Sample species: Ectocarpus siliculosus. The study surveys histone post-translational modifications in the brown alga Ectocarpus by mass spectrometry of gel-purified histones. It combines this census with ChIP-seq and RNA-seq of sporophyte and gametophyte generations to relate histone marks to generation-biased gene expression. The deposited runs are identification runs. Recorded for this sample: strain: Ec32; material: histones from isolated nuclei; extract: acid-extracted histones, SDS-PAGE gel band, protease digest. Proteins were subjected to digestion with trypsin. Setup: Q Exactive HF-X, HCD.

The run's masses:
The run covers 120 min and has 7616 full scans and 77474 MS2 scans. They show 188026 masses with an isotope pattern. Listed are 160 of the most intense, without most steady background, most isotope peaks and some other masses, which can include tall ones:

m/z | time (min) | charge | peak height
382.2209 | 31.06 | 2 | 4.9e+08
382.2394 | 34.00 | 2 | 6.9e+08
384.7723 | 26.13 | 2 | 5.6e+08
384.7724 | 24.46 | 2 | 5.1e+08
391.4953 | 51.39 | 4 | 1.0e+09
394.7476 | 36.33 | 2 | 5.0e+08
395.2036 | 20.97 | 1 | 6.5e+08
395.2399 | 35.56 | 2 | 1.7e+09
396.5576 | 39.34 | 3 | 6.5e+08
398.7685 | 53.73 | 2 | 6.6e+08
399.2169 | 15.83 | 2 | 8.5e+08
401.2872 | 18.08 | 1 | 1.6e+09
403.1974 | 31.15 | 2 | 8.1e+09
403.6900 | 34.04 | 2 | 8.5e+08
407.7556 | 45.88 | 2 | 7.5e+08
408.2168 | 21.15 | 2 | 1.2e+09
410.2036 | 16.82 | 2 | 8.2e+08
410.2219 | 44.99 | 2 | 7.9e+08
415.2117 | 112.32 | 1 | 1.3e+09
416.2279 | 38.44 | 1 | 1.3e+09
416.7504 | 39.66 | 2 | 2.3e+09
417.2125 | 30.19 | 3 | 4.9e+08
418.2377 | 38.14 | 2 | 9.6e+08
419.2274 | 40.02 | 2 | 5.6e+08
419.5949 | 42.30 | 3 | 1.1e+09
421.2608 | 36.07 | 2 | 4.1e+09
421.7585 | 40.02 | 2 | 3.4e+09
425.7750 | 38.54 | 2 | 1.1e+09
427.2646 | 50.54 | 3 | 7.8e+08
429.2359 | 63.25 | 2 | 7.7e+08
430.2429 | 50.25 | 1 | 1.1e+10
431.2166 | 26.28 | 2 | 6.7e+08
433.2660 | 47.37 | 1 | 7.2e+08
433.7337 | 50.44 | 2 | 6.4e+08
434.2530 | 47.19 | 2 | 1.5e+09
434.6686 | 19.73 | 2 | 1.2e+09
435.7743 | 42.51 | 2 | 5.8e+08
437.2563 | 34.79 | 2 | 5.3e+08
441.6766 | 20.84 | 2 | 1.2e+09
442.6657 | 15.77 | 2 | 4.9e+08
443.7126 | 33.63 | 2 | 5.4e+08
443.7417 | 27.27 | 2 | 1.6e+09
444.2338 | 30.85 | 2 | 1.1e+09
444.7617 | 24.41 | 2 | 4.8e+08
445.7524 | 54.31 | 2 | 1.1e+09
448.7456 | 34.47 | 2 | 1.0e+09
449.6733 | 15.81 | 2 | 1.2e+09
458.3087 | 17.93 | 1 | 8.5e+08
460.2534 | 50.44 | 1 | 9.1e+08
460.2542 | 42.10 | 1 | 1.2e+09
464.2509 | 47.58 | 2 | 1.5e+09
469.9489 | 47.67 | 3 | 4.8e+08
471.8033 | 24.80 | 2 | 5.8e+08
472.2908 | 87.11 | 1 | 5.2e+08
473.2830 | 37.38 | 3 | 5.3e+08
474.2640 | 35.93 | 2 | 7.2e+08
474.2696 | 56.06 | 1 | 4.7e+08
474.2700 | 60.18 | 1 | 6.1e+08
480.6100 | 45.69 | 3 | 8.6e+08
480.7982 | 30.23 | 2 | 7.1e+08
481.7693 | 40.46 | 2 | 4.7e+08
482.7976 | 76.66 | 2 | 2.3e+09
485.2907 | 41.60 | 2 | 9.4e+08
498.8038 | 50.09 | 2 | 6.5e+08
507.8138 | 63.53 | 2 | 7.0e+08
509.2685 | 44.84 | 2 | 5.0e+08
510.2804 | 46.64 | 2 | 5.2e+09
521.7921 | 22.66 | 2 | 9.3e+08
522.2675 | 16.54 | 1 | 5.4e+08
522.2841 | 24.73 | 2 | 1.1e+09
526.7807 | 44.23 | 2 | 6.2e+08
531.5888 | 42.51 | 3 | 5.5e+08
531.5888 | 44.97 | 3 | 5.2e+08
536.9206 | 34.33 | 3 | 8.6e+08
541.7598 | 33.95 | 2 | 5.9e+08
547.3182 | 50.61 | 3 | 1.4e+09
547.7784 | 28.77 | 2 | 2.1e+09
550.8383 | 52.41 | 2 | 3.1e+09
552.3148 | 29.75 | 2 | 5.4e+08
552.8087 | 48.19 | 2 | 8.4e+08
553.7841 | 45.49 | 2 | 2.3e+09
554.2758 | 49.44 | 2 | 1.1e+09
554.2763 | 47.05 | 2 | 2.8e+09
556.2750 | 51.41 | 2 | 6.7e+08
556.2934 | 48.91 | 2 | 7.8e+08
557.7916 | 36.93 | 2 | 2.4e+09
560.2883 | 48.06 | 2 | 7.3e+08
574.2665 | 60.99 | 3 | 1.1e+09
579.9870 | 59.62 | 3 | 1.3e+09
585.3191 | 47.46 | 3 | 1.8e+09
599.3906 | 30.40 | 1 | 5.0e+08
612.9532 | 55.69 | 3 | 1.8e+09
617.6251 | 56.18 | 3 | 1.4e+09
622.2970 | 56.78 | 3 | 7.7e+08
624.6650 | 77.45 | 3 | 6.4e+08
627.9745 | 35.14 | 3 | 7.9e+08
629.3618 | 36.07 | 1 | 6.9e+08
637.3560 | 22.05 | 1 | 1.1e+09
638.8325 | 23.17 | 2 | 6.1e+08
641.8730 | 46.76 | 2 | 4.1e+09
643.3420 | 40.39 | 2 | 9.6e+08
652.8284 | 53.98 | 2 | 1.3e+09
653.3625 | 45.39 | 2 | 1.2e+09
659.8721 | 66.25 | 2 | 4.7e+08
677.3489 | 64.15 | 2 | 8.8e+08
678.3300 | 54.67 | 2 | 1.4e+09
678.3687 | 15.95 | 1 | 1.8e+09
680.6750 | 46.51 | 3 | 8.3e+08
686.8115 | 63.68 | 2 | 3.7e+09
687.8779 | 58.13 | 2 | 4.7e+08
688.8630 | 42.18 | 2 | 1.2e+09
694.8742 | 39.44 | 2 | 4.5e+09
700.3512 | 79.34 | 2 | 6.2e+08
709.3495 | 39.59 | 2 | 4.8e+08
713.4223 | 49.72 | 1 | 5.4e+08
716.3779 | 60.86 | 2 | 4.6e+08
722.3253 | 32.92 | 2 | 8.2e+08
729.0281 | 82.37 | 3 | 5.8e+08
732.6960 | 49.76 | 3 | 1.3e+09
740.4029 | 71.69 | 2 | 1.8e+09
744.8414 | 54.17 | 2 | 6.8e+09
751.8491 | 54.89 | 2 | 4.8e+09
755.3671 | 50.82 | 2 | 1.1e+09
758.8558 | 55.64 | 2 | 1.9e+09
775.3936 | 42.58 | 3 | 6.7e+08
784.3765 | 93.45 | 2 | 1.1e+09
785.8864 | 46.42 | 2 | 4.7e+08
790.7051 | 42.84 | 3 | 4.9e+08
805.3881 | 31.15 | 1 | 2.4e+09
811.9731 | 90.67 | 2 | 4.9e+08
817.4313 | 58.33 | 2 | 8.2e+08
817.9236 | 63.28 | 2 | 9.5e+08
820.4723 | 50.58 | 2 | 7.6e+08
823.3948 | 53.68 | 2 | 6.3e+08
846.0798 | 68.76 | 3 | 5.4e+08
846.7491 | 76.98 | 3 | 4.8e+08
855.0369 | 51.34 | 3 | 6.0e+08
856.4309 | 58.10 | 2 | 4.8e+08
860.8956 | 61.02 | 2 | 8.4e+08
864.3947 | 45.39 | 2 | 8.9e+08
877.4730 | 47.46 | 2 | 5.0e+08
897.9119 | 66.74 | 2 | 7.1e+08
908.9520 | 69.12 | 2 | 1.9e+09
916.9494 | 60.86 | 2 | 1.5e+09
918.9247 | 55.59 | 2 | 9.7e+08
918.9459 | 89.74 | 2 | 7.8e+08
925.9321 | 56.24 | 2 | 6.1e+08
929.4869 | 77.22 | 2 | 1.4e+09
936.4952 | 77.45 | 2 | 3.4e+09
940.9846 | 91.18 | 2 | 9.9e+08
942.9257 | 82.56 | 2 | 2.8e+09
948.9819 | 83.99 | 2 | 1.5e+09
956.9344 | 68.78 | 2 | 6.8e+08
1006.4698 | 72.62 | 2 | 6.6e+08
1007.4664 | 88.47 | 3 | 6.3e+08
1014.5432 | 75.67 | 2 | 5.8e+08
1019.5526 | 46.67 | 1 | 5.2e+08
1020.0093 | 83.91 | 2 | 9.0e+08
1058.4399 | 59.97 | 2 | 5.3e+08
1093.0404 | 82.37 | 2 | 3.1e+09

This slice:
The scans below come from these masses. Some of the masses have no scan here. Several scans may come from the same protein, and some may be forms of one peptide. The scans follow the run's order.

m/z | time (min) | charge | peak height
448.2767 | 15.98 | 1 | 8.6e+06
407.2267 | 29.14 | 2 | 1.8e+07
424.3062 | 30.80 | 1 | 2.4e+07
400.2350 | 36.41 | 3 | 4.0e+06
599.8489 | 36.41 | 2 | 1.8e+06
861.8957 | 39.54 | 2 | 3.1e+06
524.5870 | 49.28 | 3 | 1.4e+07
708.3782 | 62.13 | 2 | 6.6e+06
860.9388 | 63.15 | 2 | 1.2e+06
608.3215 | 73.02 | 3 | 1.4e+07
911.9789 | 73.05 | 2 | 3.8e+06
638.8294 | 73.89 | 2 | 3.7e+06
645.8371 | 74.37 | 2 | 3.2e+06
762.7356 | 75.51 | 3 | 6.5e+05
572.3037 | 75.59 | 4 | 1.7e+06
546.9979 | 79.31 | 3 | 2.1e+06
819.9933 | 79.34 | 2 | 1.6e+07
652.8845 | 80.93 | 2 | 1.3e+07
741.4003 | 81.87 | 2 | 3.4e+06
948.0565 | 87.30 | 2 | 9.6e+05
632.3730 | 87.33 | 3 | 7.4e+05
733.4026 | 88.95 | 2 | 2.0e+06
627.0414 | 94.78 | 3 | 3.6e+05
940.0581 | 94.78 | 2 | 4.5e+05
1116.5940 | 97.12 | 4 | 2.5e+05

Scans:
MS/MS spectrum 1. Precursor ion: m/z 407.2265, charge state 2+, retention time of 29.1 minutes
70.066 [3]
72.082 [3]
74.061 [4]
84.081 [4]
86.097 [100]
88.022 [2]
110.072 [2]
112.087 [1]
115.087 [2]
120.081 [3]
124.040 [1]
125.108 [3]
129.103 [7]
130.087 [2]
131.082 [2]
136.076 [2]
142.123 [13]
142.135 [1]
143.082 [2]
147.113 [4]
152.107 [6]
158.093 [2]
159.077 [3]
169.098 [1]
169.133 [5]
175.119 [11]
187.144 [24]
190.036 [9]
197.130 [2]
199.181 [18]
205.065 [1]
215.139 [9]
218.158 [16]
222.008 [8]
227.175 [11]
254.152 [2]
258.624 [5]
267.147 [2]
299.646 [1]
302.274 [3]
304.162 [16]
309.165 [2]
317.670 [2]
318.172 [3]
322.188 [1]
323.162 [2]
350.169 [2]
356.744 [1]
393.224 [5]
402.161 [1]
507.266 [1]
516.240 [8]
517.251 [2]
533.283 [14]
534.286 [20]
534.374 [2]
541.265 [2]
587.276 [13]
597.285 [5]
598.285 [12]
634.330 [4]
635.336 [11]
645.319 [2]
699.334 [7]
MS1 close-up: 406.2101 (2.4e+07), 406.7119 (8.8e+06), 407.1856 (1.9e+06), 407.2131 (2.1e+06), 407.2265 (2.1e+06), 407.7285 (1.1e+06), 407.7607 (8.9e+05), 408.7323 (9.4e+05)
Assignments: -
Rank 1: unidentified

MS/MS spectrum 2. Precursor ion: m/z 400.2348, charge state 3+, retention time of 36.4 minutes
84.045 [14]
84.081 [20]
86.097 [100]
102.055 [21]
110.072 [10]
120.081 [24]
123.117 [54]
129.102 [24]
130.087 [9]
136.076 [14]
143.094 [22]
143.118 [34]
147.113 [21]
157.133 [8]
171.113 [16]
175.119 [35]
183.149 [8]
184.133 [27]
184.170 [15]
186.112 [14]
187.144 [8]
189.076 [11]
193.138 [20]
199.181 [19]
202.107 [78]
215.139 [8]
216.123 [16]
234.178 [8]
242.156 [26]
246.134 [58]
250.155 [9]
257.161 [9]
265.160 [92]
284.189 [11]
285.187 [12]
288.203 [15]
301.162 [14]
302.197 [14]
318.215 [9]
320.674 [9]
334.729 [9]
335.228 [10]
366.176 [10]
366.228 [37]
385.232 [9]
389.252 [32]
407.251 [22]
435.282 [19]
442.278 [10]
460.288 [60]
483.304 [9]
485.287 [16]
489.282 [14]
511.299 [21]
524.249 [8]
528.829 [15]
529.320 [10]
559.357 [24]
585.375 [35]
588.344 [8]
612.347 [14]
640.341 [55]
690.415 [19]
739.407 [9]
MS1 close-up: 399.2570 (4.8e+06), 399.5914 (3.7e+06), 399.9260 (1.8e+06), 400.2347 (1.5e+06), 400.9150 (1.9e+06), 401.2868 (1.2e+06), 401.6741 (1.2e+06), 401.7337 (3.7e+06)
Assignments:
mz,ion
84.045,Imm-E-H2O
86.097,Imm-L/I
102.055,Imm-E
175.119,y1
288.203,y2
301.162,b3
320.674,b6^2+
389.252,y3
442.278,y4-H2O
460.288,y4
483.304,a5
511.299,b5
559.357,y5
612.347,a6
640.341,b6
739.407,b7
Rank 1: GSRPLEVATLR 99%

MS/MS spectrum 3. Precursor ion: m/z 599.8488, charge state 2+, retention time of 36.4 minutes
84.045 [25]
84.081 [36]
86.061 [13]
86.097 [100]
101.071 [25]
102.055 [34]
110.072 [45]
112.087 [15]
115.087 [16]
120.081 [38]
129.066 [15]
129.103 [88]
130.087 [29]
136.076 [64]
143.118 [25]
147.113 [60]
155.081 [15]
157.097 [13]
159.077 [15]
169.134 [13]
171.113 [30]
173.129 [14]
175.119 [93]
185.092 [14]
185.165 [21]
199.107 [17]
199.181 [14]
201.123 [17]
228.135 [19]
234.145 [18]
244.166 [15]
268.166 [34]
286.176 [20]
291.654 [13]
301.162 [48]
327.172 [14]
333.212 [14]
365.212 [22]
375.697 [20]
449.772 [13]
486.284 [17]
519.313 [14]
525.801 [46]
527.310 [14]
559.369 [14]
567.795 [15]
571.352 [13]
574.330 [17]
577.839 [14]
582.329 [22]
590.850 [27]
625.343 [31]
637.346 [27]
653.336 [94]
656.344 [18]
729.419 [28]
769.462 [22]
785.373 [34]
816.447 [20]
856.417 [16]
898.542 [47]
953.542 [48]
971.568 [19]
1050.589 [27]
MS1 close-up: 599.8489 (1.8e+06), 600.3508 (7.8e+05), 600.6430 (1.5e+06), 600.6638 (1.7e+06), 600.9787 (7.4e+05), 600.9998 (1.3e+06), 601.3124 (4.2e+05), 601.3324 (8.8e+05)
Assignments:
mz,ion
84.045,Imm-E-H2O
86.097,Imm-L/I
102.055,Imm-E
112.087,Imm-R-NH3
175.119,y1
301.162,b3
449.772,y8^2+
519.313,y9-NH3^2+
590.850,p-H2O^2+
898.542,y8
Rank 1: GSRPLEVATLR 60%

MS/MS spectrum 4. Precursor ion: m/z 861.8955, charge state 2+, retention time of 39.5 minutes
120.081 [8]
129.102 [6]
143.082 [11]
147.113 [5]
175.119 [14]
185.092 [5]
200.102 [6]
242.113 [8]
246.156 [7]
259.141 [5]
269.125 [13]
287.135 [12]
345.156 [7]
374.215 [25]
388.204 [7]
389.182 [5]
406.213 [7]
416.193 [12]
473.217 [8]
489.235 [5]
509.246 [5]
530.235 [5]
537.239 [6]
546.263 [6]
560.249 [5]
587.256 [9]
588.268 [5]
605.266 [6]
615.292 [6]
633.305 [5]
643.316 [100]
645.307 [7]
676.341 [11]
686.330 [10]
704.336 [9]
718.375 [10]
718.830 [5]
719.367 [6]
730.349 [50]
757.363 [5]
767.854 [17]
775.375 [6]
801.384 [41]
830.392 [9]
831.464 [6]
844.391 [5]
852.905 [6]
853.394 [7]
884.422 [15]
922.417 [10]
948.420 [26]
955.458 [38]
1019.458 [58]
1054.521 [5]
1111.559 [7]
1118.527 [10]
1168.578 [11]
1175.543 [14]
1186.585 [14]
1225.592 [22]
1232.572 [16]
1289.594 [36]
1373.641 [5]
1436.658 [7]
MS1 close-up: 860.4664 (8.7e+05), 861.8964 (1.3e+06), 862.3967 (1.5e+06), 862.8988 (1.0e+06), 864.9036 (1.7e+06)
Assignments: -
Rank 1: unidentified

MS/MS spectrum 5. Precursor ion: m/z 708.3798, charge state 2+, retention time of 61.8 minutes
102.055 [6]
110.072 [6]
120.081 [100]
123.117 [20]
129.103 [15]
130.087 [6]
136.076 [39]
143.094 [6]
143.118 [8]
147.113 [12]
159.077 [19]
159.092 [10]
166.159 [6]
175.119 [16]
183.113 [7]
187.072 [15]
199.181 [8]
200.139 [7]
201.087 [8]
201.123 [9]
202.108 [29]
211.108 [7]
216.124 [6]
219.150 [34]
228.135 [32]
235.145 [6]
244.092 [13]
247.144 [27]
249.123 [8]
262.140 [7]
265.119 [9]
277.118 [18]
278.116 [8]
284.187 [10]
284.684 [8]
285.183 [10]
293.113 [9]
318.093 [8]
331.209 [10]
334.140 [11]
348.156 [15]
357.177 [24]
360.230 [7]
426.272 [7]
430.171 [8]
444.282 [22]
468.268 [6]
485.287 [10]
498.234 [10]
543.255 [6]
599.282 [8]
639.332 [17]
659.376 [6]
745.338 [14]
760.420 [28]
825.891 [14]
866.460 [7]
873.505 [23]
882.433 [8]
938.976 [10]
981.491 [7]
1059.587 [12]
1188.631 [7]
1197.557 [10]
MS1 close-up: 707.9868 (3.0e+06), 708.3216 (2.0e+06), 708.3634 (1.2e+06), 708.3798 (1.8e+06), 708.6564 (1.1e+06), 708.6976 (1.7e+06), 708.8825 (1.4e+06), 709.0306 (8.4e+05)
Assignments:
mz,ion
102.055,Imm-E
129.103,y1-H2O
130.087,y1-NH3
147.113,y1
159.092,Imm-W
200.139,a2
211.108,b2-NH3
228.135,b2
357.177,b3
426.272,y4-H2O
430.171,int NEW
444.282,y4
543.255,b4
659.376,y6
760.420,y7
873.505,y8
1059.587,y9
1188.631,y10
Rank 1: INEWITNTPSLK 99%
Another precursor seems to contribute: DAFEAVYESEDNLGNHGVR/3 at m/z 707.99, with y1 175.119, b2 187.072, y3 331.209, b3 334.140, y4 468.268, y6 639.332, y8 866.460, y9 981.491, y11 1197.557

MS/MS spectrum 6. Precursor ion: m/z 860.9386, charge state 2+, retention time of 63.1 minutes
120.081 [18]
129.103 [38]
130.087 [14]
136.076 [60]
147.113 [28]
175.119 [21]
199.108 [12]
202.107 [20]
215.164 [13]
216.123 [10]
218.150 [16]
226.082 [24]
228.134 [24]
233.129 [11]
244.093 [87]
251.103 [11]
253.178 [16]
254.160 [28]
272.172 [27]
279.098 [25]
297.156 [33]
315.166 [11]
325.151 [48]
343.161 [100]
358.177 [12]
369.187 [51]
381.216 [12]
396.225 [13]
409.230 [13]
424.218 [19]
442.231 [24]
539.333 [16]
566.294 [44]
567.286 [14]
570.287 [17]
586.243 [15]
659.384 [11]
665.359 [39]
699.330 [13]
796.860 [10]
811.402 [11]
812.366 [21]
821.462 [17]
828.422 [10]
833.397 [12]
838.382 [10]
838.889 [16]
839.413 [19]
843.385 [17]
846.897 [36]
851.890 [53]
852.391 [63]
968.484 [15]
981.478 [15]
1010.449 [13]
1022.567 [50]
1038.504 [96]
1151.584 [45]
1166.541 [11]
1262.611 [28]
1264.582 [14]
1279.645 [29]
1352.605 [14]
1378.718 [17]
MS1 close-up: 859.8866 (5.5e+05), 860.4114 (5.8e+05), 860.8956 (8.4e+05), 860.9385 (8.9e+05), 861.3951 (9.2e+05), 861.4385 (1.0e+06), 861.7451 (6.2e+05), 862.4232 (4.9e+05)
Assignments:
mz,ion
129.103,y1-H2O
130.087,y1-NH3
136.076,Imm-Y
147.113,y1
218.150,y2
226.082,b2-H2O
228.134,int VQ
244.093,b2
315.166,a3
325.151,b3-H2O
343.161,b3
381.216,y3
424.218,b4-H2O
442.231,b4
566.294,y6
570.287,b5
665.359,y7
821.462,y9
981.478,y10
1038.504,y11
1151.584,y12
1262.611,y13-NH3
1279.645,y13
1378.718,y14
Rank 1: ENVVQIGC(+57.02)GVVGGAYAK 99%

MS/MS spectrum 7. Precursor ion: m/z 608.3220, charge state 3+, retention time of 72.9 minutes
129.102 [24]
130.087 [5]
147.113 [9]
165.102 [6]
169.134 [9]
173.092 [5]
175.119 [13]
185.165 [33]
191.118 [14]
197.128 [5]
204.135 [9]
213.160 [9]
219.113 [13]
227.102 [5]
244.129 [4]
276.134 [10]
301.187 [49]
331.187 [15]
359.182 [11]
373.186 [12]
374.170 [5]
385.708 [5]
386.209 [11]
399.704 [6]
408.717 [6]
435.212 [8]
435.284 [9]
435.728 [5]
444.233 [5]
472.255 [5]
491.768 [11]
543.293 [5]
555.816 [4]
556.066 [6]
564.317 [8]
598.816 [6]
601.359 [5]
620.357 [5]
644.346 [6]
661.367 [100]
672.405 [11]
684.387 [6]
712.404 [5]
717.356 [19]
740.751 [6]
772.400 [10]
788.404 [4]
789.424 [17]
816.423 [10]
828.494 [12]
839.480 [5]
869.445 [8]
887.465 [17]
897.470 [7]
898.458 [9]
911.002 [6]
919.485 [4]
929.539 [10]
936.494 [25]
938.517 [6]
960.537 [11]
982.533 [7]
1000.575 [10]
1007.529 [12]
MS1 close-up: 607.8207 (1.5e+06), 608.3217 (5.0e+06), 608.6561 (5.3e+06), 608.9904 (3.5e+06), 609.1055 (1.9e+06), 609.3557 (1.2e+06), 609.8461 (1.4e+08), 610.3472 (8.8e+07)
Assignments:
mz,ion
173.092,b3^2+
175.119,y1
191.118,int AF-CO
219.113,int AF
227.102,int PE
244.129,int DK
276.134,int FQ
331.187,y5^2+
359.182,b6^2+
373.186,int PFQ
374.170,int PEF
386.209,y6-H2O^2+
408.717,b7^2+
444.233,b8^2+
472.255,int PFQV
543.293,int PFQVA
564.317,y4
644.346,y5-NH3
661.367,y5
717.356,b6
772.400,y6-NH3
789.424,y6
816.423,b7
869.445,b8-H2O
887.465,b8
936.494,y7
1007.529,y8
Rank 1: TDKPFQVAFQPEFLR 99%

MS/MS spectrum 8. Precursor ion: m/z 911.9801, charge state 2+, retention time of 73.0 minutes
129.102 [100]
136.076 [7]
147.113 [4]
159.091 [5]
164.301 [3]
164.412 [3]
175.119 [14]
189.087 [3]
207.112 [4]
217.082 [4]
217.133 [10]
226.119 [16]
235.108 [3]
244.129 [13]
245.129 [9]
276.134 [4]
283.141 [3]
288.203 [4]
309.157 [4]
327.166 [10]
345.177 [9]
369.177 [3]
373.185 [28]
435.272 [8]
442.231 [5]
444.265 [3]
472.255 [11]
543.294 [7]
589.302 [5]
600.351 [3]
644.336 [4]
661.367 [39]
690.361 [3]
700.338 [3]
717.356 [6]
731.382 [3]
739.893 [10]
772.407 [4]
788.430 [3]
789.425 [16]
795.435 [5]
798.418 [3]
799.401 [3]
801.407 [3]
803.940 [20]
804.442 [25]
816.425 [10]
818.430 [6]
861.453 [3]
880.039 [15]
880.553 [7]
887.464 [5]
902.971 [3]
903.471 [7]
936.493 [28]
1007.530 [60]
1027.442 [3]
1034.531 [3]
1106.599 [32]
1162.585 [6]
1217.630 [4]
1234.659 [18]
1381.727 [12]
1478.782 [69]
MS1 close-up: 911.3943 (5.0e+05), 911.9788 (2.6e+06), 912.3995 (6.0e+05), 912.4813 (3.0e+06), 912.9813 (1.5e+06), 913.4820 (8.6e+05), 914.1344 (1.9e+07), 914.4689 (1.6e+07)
The same neutral mass as scan 7, at another charge and at about the same time. Shared peaks include scan 7's b6, b7, b8, y1, y5, y6, y7 and y8.
Assignments:
mz,ion
175.119,y1
189.087,a2
217.082,b2
217.133,int PF-CO
226.119,int QP
244.129,int DK
245.129,int PF
276.134,int FQ
288.203,y2
327.166,b3-H2O
345.177,b3
373.185,int PFQ
435.272,y3
442.231,b4
472.255,int PFQV
543.294,int PFQVA
589.302,b5
644.336,y5-NH3
661.367,y5
690.361,int PFQVAF
717.356,b6
731.382,y12-NH3^2+
739.893,y12^2+
788.430,a7
789.425,y6
798.418,b7-H2O
799.401,b7-NH3
803.940,y13^2+
804.442,y13^2+ M+1
816.425,b7
861.453,y14^2+
887.464,b8
902.971,p-H2O^2+
903.471,p-NH3^2+
936.493,y7
1007.530,y8
1034.531,b9
1106.599,y9
1162.585,b10
1217.630,y10-NH3
1234.659,y10
1381.727,y11
1478.782,y12
Rank 1: TDKPFQVAFQPEFLR 99%

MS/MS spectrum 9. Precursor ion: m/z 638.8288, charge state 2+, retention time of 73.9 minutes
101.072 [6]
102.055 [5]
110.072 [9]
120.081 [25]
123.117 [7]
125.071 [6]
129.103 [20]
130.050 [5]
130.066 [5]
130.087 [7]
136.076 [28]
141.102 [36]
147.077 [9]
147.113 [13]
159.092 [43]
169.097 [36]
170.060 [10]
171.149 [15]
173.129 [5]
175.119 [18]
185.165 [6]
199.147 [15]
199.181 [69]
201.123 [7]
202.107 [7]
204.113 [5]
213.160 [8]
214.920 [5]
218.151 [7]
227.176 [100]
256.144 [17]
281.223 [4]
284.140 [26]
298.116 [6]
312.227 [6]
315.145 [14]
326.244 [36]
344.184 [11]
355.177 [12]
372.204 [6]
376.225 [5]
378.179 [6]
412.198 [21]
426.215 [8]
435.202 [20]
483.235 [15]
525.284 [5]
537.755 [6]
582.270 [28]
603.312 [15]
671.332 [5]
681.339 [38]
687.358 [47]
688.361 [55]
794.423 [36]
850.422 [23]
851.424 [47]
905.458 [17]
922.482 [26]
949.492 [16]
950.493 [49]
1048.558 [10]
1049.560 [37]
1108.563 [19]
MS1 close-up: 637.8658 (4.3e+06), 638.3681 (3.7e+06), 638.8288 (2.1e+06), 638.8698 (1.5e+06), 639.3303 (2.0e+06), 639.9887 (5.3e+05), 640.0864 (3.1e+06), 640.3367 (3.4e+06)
Assignments:
mz,ion
101.072,Imm-Q
120.081,Imm-F
129.103,y1-H2O
130.087,y1-NH3
141.102,a2
147.113,y1
159.092,Imm-W
169.097,b2
201.123,y2-NH3
218.151,y2
355.177,b3
378.179,y3
412.198,int PWQ
435.202,y4
483.235,b4
525.284,int PWQI
582.270,y5
603.312,y10^2+
681.339,y6
794.423,y7
905.458,y8-NH3
922.482,y8
1108.563,y9
Rank 1: APWQIVFGC(+57.02)AK 99%
Another precursor seems to contribute: LLVVYPWTQR/2 at m/z 637.87, with y1 175.119, b2 227.176, b3 326.244, y5 687.358, y6 850.422, y7 949.492, y8 1048.558

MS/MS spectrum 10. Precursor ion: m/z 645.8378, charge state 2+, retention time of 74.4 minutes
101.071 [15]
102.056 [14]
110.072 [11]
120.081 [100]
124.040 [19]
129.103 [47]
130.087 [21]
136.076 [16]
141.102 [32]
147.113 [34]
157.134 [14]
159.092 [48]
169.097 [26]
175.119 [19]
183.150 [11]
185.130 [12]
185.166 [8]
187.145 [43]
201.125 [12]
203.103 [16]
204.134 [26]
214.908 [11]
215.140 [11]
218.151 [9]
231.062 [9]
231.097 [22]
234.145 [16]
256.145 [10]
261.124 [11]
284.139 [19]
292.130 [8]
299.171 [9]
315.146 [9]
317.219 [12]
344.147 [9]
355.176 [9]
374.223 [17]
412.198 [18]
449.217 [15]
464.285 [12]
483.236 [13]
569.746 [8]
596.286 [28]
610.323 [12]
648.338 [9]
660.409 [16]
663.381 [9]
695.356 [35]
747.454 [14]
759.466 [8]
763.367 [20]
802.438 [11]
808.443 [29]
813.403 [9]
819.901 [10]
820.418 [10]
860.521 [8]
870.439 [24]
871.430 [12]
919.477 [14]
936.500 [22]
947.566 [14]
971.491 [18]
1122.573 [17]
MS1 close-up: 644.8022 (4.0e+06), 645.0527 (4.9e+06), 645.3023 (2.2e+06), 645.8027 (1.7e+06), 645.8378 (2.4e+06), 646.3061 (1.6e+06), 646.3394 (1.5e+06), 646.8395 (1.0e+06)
Relative to scan 9, the neutral mass is about 14.02 Da heavier. The peaks in common include that scan's b2, b3, b4, y1 and y2. Moved by the same mass: scan 9's y4 to 449.217, y5 to 596.286, y6 to 695.356, y7 to 808.443, y8 to 936.500.
Assignments:
mz,ion
101.071,Imm-Q
120.081,Imm-F
129.103,y1-H2O
130.087,y1-NH3
141.102,a2
147.113,y1
159.092,Imm-W
169.097,b2
201.125,y2-NH3
218.151,y2
256.145,int PW-CO
284.139,int PW
315.146,int WQ
355.176,b3
412.198,int PWQ
449.217,y4
483.236,b4
596.286,y5
610.323,y10^2+
695.356,y6
808.443,y7
919.477,y8-NH3
936.500,y8
1122.573,y9
Rank 1: APWQIVFGC(+71.04)AK 75%

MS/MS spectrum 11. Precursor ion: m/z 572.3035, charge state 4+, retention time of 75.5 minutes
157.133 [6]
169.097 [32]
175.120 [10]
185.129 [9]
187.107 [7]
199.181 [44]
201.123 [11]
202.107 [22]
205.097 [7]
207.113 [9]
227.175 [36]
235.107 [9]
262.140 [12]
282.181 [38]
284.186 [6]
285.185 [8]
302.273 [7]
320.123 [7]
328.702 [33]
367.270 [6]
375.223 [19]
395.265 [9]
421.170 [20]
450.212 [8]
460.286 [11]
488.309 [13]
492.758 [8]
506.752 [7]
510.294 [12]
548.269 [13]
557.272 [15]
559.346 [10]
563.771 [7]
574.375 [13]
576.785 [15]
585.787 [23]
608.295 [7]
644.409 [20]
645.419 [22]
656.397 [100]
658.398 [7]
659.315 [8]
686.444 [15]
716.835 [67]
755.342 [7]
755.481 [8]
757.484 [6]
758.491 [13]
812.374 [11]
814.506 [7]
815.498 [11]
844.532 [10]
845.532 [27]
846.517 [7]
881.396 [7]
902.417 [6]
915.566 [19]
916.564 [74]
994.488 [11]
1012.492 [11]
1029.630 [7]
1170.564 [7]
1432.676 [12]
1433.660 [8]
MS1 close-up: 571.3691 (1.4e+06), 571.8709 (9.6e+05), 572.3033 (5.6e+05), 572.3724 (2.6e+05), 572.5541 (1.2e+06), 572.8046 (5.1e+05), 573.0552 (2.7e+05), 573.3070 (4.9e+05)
Assignments:
mz,ion
157.133,int AI-CO
169.097,int PA
185.129,int AI
199.181,int II-CO
201.123,int SL
205.097,int GF
207.113,a2
227.175,int II
235.107,b2
262.140,y2
282.181,int PAI
320.123,int GFD
328.702,y6^2+
375.223,y3
395.265,int PAII
421.170,int TGFD
450.212,b8^2+
488.309,y4
506.752,b9^2+
510.294,int PAIID
548.269,b10-H2O^2+
557.272,b10^2+
559.346,y5
576.785,b11-H2O^2+
585.787,b11^2+
608.295,b5
656.397,y6
659.315,b12^2+
716.835,b13^2+
812.374,b7
881.396,b8-H2O
994.488,b9-H2O
1012.492,b9
1170.564,b11
1432.676,b13
Rank 1: AYVHHGFSLTGFDVVPAIIDK 99%

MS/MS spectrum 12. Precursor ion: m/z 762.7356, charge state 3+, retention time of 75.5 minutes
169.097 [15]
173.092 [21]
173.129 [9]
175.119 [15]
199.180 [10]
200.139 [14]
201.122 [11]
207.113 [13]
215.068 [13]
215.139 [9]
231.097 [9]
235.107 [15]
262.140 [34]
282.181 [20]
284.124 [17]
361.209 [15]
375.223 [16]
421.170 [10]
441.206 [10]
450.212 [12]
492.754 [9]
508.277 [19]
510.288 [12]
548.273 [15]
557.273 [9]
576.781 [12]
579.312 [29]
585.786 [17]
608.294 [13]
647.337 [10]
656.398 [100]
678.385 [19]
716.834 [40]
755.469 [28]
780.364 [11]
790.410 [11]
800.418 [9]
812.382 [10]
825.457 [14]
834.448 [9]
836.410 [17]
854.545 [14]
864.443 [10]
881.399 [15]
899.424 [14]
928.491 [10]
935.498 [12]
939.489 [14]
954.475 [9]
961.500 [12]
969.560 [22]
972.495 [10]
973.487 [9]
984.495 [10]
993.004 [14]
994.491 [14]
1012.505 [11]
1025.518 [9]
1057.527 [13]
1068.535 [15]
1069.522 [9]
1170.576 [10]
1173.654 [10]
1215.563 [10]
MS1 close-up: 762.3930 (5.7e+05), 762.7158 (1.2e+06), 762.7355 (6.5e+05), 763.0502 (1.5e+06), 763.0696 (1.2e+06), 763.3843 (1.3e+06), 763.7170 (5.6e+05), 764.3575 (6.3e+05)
Same neutral mass as scan 11, in a different charge state and at about the same time. The peaks in common include that scan's b9, b10^2+, b11, b11^2+, b13^2+, y2, y3 and y6.
Assignments:
mz,ion
169.097,int PA
173.129,int SL-CO
201.122,int SL
207.113,a2
215.139,int LT
235.107,b2
262.140,y2
282.181,int PAI
375.223,y3
421.170,int TGFD
441.206,b8-H2O^2+
450.212,b8^2+
548.273,b10-H2O^2+
557.273,b10^2+
576.781,b11-H2O^2+
585.786,b11^2+
608.294,b5
656.398,y6
716.834,b13^2+
755.469,y7
812.382,b7
854.545,y8
864.443,b16^2+
881.399,b8-H2O
899.424,b8
969.560,y9
994.491,b9-H2O
1012.505,b9
1170.576,b11
1173.654,y11
Rank 1: AYVHHGFSLTGFDVVPAIIDK 99%

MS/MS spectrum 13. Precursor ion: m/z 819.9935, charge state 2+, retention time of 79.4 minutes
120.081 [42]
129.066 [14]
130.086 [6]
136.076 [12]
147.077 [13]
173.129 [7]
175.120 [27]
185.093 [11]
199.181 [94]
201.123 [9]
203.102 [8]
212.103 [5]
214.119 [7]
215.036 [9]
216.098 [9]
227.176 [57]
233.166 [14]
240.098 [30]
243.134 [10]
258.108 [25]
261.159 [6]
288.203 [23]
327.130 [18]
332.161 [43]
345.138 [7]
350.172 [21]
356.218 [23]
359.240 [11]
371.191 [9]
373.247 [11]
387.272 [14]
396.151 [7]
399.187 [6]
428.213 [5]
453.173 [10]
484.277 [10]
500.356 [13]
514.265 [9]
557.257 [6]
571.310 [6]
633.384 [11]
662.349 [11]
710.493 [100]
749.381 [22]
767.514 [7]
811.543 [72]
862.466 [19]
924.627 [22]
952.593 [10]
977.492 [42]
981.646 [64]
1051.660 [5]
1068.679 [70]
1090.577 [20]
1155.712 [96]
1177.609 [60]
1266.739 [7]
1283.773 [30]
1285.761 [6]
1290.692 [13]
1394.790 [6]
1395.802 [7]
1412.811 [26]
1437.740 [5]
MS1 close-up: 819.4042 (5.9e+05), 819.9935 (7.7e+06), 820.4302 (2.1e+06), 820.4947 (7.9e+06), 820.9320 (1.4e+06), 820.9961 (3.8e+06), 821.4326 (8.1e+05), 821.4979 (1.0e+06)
Assignments:
mz,ion
175.120,y1
199.181,a2
216.098,int QS
227.176,b2
240.098,int EQ-H2O
243.134,int IE
258.108,int EQ
288.203,y2
327.130,int EQS-H2O
345.138,int EQS
356.218,b3
371.191,int IEQ
387.272,y3
484.277,b4
500.356,y4
571.310,b5
633.384,y12-H2O^2+
710.493,y6
811.543,y7
924.627,y8
981.646,y9
1051.660,y10-NH3
1068.679,y10
1155.712,y11
1266.739,y12-NH3
1283.773,y12
1412.811,y13
Rank 1: LIEQSSGLTPILVIR 99%

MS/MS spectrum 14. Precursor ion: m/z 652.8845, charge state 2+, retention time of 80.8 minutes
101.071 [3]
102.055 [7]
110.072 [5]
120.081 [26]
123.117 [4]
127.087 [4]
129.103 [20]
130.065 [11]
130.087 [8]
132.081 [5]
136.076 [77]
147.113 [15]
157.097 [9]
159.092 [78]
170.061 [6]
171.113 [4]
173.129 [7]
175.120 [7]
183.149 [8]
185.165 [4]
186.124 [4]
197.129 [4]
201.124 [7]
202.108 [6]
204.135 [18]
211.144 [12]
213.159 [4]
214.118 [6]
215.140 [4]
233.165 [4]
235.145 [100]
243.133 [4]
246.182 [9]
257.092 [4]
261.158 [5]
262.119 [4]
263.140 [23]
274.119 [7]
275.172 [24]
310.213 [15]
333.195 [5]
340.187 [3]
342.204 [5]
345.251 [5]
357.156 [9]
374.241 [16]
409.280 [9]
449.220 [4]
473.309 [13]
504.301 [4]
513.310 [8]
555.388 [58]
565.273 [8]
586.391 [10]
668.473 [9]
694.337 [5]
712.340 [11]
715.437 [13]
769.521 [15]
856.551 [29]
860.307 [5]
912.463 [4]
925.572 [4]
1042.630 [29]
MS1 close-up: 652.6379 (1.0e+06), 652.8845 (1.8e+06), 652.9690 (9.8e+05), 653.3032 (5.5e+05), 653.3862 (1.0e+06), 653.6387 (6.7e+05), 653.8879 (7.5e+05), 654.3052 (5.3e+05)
Assignments:
mz,ion
129.103,y1-H2O
130.087,y1-NH3
136.076,Imm-Y
147.113,y1
159.092,Imm-W
183.149,int IP-CO
185.165,int LV-CO
197.129,int TI-H2O
211.144,int IP
213.159,int LV
215.140,int TI
235.145,a2
246.182,y2
263.140,b2
274.119,int WS
310.213,int PLV
345.251,y3
409.280,int PLVV
449.220,b3
513.310,y9-NH3^2+
555.388,y5
668.473,y6
769.521,y7
856.551,y8
1042.630,y9
Rank 1: YVWSTIPLVVK 99%

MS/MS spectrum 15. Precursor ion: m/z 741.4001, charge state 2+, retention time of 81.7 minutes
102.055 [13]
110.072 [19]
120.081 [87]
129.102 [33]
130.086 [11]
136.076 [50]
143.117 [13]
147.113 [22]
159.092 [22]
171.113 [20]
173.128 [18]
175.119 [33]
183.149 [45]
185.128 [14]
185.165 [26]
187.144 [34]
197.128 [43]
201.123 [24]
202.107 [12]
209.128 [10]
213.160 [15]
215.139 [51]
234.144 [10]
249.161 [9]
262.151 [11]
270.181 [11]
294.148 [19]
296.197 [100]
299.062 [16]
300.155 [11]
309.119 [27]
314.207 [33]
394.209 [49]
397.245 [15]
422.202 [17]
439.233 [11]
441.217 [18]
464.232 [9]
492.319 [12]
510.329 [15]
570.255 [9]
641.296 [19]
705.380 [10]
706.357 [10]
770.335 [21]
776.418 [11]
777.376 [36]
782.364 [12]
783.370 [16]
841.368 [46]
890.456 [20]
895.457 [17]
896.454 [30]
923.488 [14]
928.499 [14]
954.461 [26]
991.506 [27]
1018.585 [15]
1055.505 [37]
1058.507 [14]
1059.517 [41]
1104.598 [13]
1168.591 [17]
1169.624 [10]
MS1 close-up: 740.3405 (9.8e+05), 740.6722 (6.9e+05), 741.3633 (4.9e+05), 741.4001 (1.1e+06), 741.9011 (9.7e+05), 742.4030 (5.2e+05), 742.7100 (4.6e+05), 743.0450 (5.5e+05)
Assignments:
mz,ion
102.055,Imm-E
120.081,Imm-F
129.102,y1-H2O
130.086,y1-NH3
147.113,y1
173.128,int TV-CO
185.128,int IA
185.165,int VL-CO
187.144,a2
197.128,b2-H2O
201.123,int TV
213.160,int VL
215.139,b2
294.148,y2
296.197,b3-H2O
314.207,b3
441.217,y3
510.329,b5-H2O
570.255,y4
641.296,y5
770.335,y6
777.376,y7-CH4SO
841.368,y7
890.456,y8-CH4SO
954.461,y8
991.506,y9-CH4SO
1055.505,y9
1104.598,y10-CH4SO
1168.591,y10
Rank 1: LTVLTIAEAEFM(+15.99)K 99%

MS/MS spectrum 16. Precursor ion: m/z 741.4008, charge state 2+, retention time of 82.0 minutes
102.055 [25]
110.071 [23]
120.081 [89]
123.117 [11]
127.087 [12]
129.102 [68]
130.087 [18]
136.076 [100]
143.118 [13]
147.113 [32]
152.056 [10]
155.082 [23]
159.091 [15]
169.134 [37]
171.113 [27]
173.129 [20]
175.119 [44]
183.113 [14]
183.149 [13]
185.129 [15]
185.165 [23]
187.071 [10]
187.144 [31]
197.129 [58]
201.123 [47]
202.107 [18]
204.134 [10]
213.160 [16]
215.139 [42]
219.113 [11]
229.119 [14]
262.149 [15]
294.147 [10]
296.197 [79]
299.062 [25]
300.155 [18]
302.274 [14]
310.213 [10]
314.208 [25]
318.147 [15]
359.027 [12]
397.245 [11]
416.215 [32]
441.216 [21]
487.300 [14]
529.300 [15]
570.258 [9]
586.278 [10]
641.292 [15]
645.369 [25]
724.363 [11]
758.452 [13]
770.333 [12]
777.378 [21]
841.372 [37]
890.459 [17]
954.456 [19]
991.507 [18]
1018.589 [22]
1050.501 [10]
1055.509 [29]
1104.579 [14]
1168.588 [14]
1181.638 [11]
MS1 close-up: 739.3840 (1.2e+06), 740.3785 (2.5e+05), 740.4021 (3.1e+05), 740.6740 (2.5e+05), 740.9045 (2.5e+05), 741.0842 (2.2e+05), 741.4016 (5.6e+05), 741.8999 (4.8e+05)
The same precursor as scan 15 and at about the same time. The peaks in common include that scan's y3, y4, y5, y6, y7, y8, y9 and y10.
Assignments:
mz,ion
102.055,Imm-E
120.081,Imm-F
129.102,y1-H2O
130.087,y1-NH3
147.113,y1
187.144,a2
197.129,b2-H2O
215.139,b2
294.147,y2
296.197,b3-H2O
314.208,b3
441.216,y3
570.258,y4
641.292,y5
770.333,y6
777.378,y7-CH4SO
841.372,y7
890.459,y8-CH4SO
954.456,y8
991.507,y9-CH4SO
1055.509,y9
1168.588,y10
Rank 1: LTVLTIAEAEFM(+15.99)K 99%

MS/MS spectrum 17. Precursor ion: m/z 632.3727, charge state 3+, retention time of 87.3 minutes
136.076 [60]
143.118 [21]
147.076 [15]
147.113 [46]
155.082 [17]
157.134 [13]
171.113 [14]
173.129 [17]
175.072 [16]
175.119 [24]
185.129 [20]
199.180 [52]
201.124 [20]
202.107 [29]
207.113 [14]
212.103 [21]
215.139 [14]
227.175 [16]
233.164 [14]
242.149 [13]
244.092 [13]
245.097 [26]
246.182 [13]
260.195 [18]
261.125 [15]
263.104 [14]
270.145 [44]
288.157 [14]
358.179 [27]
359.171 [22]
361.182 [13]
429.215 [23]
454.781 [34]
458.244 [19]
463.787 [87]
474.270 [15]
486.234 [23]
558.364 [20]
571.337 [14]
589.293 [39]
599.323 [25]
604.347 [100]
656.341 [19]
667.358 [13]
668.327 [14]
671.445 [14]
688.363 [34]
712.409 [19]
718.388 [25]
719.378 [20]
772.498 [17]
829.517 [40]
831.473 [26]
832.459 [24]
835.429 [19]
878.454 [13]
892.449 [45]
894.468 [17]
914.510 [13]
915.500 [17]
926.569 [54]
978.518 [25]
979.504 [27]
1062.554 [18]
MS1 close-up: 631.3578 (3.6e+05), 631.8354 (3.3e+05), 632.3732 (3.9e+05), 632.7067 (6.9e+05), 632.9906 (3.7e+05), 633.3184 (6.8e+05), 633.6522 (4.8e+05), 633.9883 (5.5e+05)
Assignments:
mz,ion
147.113,y1
199.180,a2
227.175,b2
242.149,int LAG
260.195,y2
358.179,int LPM(+15.99)
429.215,int PM(+15.99)LA
454.781,y9-H2O^2+
463.787,y9^2+
558.364,y5
599.323,int PM(+15.99)LAGI
671.445,y6
712.409,b7
772.498,y7
829.517,y8
926.569,y9
Rank 1: LLPM(+15.99)LAGIGSPGTIQAVLK 99%
Another precursor seems to contribute: SSIFDAGAGIM(+15.99)LNPNFVK/3 at m/z 632.99, with b2 175.072, y2 246.182, b3 288.157, y5 604.347, y6 718.388, y7 831.473

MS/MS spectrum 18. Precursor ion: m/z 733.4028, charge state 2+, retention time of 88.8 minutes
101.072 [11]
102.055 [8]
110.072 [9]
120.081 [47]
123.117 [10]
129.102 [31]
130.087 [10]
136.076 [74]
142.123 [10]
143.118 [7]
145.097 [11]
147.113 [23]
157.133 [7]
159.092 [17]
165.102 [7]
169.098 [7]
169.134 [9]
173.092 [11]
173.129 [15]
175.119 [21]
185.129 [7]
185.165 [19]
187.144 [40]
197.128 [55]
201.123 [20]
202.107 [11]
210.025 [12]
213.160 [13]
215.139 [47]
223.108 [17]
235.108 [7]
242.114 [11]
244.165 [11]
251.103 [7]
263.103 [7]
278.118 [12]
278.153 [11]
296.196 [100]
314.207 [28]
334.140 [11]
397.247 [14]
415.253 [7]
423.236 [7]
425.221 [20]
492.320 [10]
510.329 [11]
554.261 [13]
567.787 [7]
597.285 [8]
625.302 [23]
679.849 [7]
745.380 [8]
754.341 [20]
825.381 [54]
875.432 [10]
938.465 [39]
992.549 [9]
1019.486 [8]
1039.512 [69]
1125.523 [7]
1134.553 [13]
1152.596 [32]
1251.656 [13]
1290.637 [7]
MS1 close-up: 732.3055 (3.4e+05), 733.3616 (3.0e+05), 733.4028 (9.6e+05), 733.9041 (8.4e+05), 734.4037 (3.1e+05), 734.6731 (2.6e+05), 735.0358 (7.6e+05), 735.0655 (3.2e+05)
Relative to scan 15, the neutral mass is about 15.99 Da lighter. Recurring here: that scan's b2, b3 and y1. Shifted by that mass: that scan's y2 to 278.153, y3 to 425.221, y4 to 554.261, y5 to 625.302, y6 to 754.341.
Assignments:
mz,ion
102.055,Imm-E
120.081,Imm-F
129.102,y1-H2O
130.087,y1-NH3
147.113,y1
157.133,int IA-CO
173.129,int TV-CO
185.129,int IA
185.165,int VL-CO
187.144,a2
197.128,b2-H2O
201.123,int TV
213.160,int VL
215.139,b2
278.153,y2
296.196,b3-H2O
314.207,b3
415.253,int TVLT
425.221,y3
510.329,b5-H2O
554.261,y4
625.302,y5
754.341,y6
825.381,y7
938.465,y8
1039.512,y9
1152.596,y10
1251.656,y11
Rank 1: LTVLTIAEAEFMK 99%

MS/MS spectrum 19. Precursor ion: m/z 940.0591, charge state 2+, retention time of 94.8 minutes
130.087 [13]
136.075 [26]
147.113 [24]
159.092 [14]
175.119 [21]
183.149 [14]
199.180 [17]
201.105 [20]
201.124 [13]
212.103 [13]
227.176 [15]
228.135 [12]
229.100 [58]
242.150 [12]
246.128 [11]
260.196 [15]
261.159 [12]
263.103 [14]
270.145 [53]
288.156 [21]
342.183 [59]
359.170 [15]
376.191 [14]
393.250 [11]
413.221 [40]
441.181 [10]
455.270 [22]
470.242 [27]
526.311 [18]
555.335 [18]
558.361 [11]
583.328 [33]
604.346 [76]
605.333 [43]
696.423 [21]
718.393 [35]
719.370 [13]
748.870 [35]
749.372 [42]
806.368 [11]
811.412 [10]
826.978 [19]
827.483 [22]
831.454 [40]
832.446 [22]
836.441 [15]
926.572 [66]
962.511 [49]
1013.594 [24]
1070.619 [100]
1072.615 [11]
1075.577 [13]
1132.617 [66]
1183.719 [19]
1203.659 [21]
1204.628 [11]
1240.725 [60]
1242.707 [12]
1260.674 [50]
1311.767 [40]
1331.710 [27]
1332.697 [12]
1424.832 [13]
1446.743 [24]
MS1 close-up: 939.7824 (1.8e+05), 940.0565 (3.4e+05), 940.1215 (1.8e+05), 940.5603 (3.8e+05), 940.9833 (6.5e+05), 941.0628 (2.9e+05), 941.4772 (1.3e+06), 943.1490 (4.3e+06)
Compared with scan 17, this peptide measures about 15.99 Da lighter. Shared peaks include scan 17's b2, y1, y2, y5 and y9. Moved by the same mass: scan 17's b7 to 696.423.
Assignments:
mz,ion
130.087,y1-NH3
147.113,y1
199.180,a2
227.176,b2
228.135,int GIG
242.150,int LAG
260.196,y2
342.183,int LPM
413.221,int PMLA
455.270,b4
470.242,int PMLAG
558.361,y5
583.328,int PMLAGI
696.423,b7
826.978,y17^2+
827.483,y17^2+ M+1
926.572,y9
1013.594,y10
1070.619,y11
1183.719,y12
1240.725,y13
1311.767,y14
1424.832,y15
Rank 1: LLPMLAGIGSPGTIQAVLK 99%
Another precursor seems to contribute: SSIFDAGAGIMLNPNFVK/2 at m/z 940.98, with b3 288.156, y3 393.250, y5 604.346, y6 718.393, b9 806.368, y8 962.511, y10 1132.617, y11 1203.659, y12 1260.674, y13 1331.710, y14 1446.743

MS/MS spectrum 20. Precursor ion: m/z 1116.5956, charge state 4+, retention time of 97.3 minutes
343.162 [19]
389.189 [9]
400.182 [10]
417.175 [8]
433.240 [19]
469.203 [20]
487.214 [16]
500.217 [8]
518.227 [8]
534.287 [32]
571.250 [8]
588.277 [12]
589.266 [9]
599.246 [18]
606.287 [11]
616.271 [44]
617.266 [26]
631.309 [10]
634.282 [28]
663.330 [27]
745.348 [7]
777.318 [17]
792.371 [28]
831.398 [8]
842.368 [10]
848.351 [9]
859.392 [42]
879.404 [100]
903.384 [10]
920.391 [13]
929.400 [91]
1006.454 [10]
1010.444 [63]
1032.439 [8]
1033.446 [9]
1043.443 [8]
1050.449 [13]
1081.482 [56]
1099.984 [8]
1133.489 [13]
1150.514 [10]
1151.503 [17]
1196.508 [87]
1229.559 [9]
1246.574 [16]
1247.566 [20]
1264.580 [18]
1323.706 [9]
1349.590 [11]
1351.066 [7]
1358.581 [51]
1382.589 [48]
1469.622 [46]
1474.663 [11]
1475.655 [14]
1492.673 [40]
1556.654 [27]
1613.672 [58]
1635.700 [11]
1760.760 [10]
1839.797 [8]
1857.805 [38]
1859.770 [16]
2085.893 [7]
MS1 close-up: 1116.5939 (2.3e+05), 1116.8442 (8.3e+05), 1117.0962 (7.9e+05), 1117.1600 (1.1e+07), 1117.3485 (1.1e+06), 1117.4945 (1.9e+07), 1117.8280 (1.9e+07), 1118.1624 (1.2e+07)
Assignments: -
Rank 1: no reliable match
Part of the spectrum fits: NVEGSFPGDFTLGGNPFGSSWDAMSEETQASK/3 at m/z 1117.16, with b3 343.162, b4 400.182, y4 433.240, b5 487.214, y5 534.287, b6 634.282, y6 663.330, y7 792.371, y8 879.404, b9 903.384, y9 1010.444, b10 1050.449, y10 1081.482, b11 1151.503, y11 1196.508, b12 1264.580, y12 1382.589, y13 1469.622, b15 1492.673, y14 1556.654, y15 1613.672, y17 1857.805, y20 2085.893

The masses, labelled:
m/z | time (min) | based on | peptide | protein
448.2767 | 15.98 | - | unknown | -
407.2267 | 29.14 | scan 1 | unknown | -
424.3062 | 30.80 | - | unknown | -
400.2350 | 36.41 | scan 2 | GSRPLEVATLR | Uncharacterized protein (D7G2X3)
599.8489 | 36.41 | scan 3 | GSRPLEVATLR (uncertain) | Uncharacterized protein (D7G2X3), if the peptide is right
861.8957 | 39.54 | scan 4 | unknown | -
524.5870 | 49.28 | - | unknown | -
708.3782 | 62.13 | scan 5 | INEWITNTPSLK | ALGD2
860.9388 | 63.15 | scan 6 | ENVVQIGC(+57.02)GVVGGAYAK | ALGD2
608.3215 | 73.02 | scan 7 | TDKPFQVAFQPEFLR | ALGD2
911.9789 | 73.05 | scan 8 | TDKPFQVAFQPEFLR | ALGD2
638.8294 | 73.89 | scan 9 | APWQIVFGC(+57.02)AK | ALGD2
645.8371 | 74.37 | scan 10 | APWQIVFGC(+71.04)AK (uncertain) | ALGD2, if the peptide is right
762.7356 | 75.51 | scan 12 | AYVHHGFSLTGFDVVPAIIDK | ALGD2
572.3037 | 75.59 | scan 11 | AYVHHGFSLTGFDVVPAIIDK | ALGD2
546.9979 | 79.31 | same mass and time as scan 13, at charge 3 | LIEQSSGLTPILVIR | ALGD2
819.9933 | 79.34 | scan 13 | LIEQSSGLTPILVIR | ALGD2
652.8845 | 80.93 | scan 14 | YVWSTIPLVVK | ALGD2
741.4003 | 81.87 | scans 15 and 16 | LTVLTIAEAEFM(+15.99)K | ALGD2
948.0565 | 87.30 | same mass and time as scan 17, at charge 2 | LLPM(+15.99)LAGIGSPGTIQAVLK | Uncharacterized protein (D7G2X3)
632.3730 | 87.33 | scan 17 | LLPM(+15.99)LAGIGSPGTIQAVLK | Uncharacterized protein (D7G2X3)
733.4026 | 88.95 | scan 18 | LTVLTIAEAEFMK | ALGD2
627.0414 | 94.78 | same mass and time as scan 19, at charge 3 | LLPMLAGIGSPGTIQAVLK | Uncharacterized protein (D7G2X3)
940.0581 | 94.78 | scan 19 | LLPMLAGIGSPGTIQAVLK | Uncharacterized protein (D7G2X3)
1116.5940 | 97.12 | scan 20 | unknown | -

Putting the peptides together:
- Scans 2, 17 and 19: 2 peptides of Uncharacterized protein (Esi_0049_0049, D7G2X3). These scans cover residues 146-164 and 196-206 of its 268 residues. Scan 3 may belong here too.
- Scans 5, 6, 7, 8, 9, 11, 12, 13, 14, 15, 16 and 18: 8 peptides of GDP-mannose 6-dehydrogenase (ALGD2, D7FM80). These scans cover residues 5-42, 84-109, 128-142, 152-162, 186-198 and 287-298 of its 315 residues. Scan 10 may belong here too.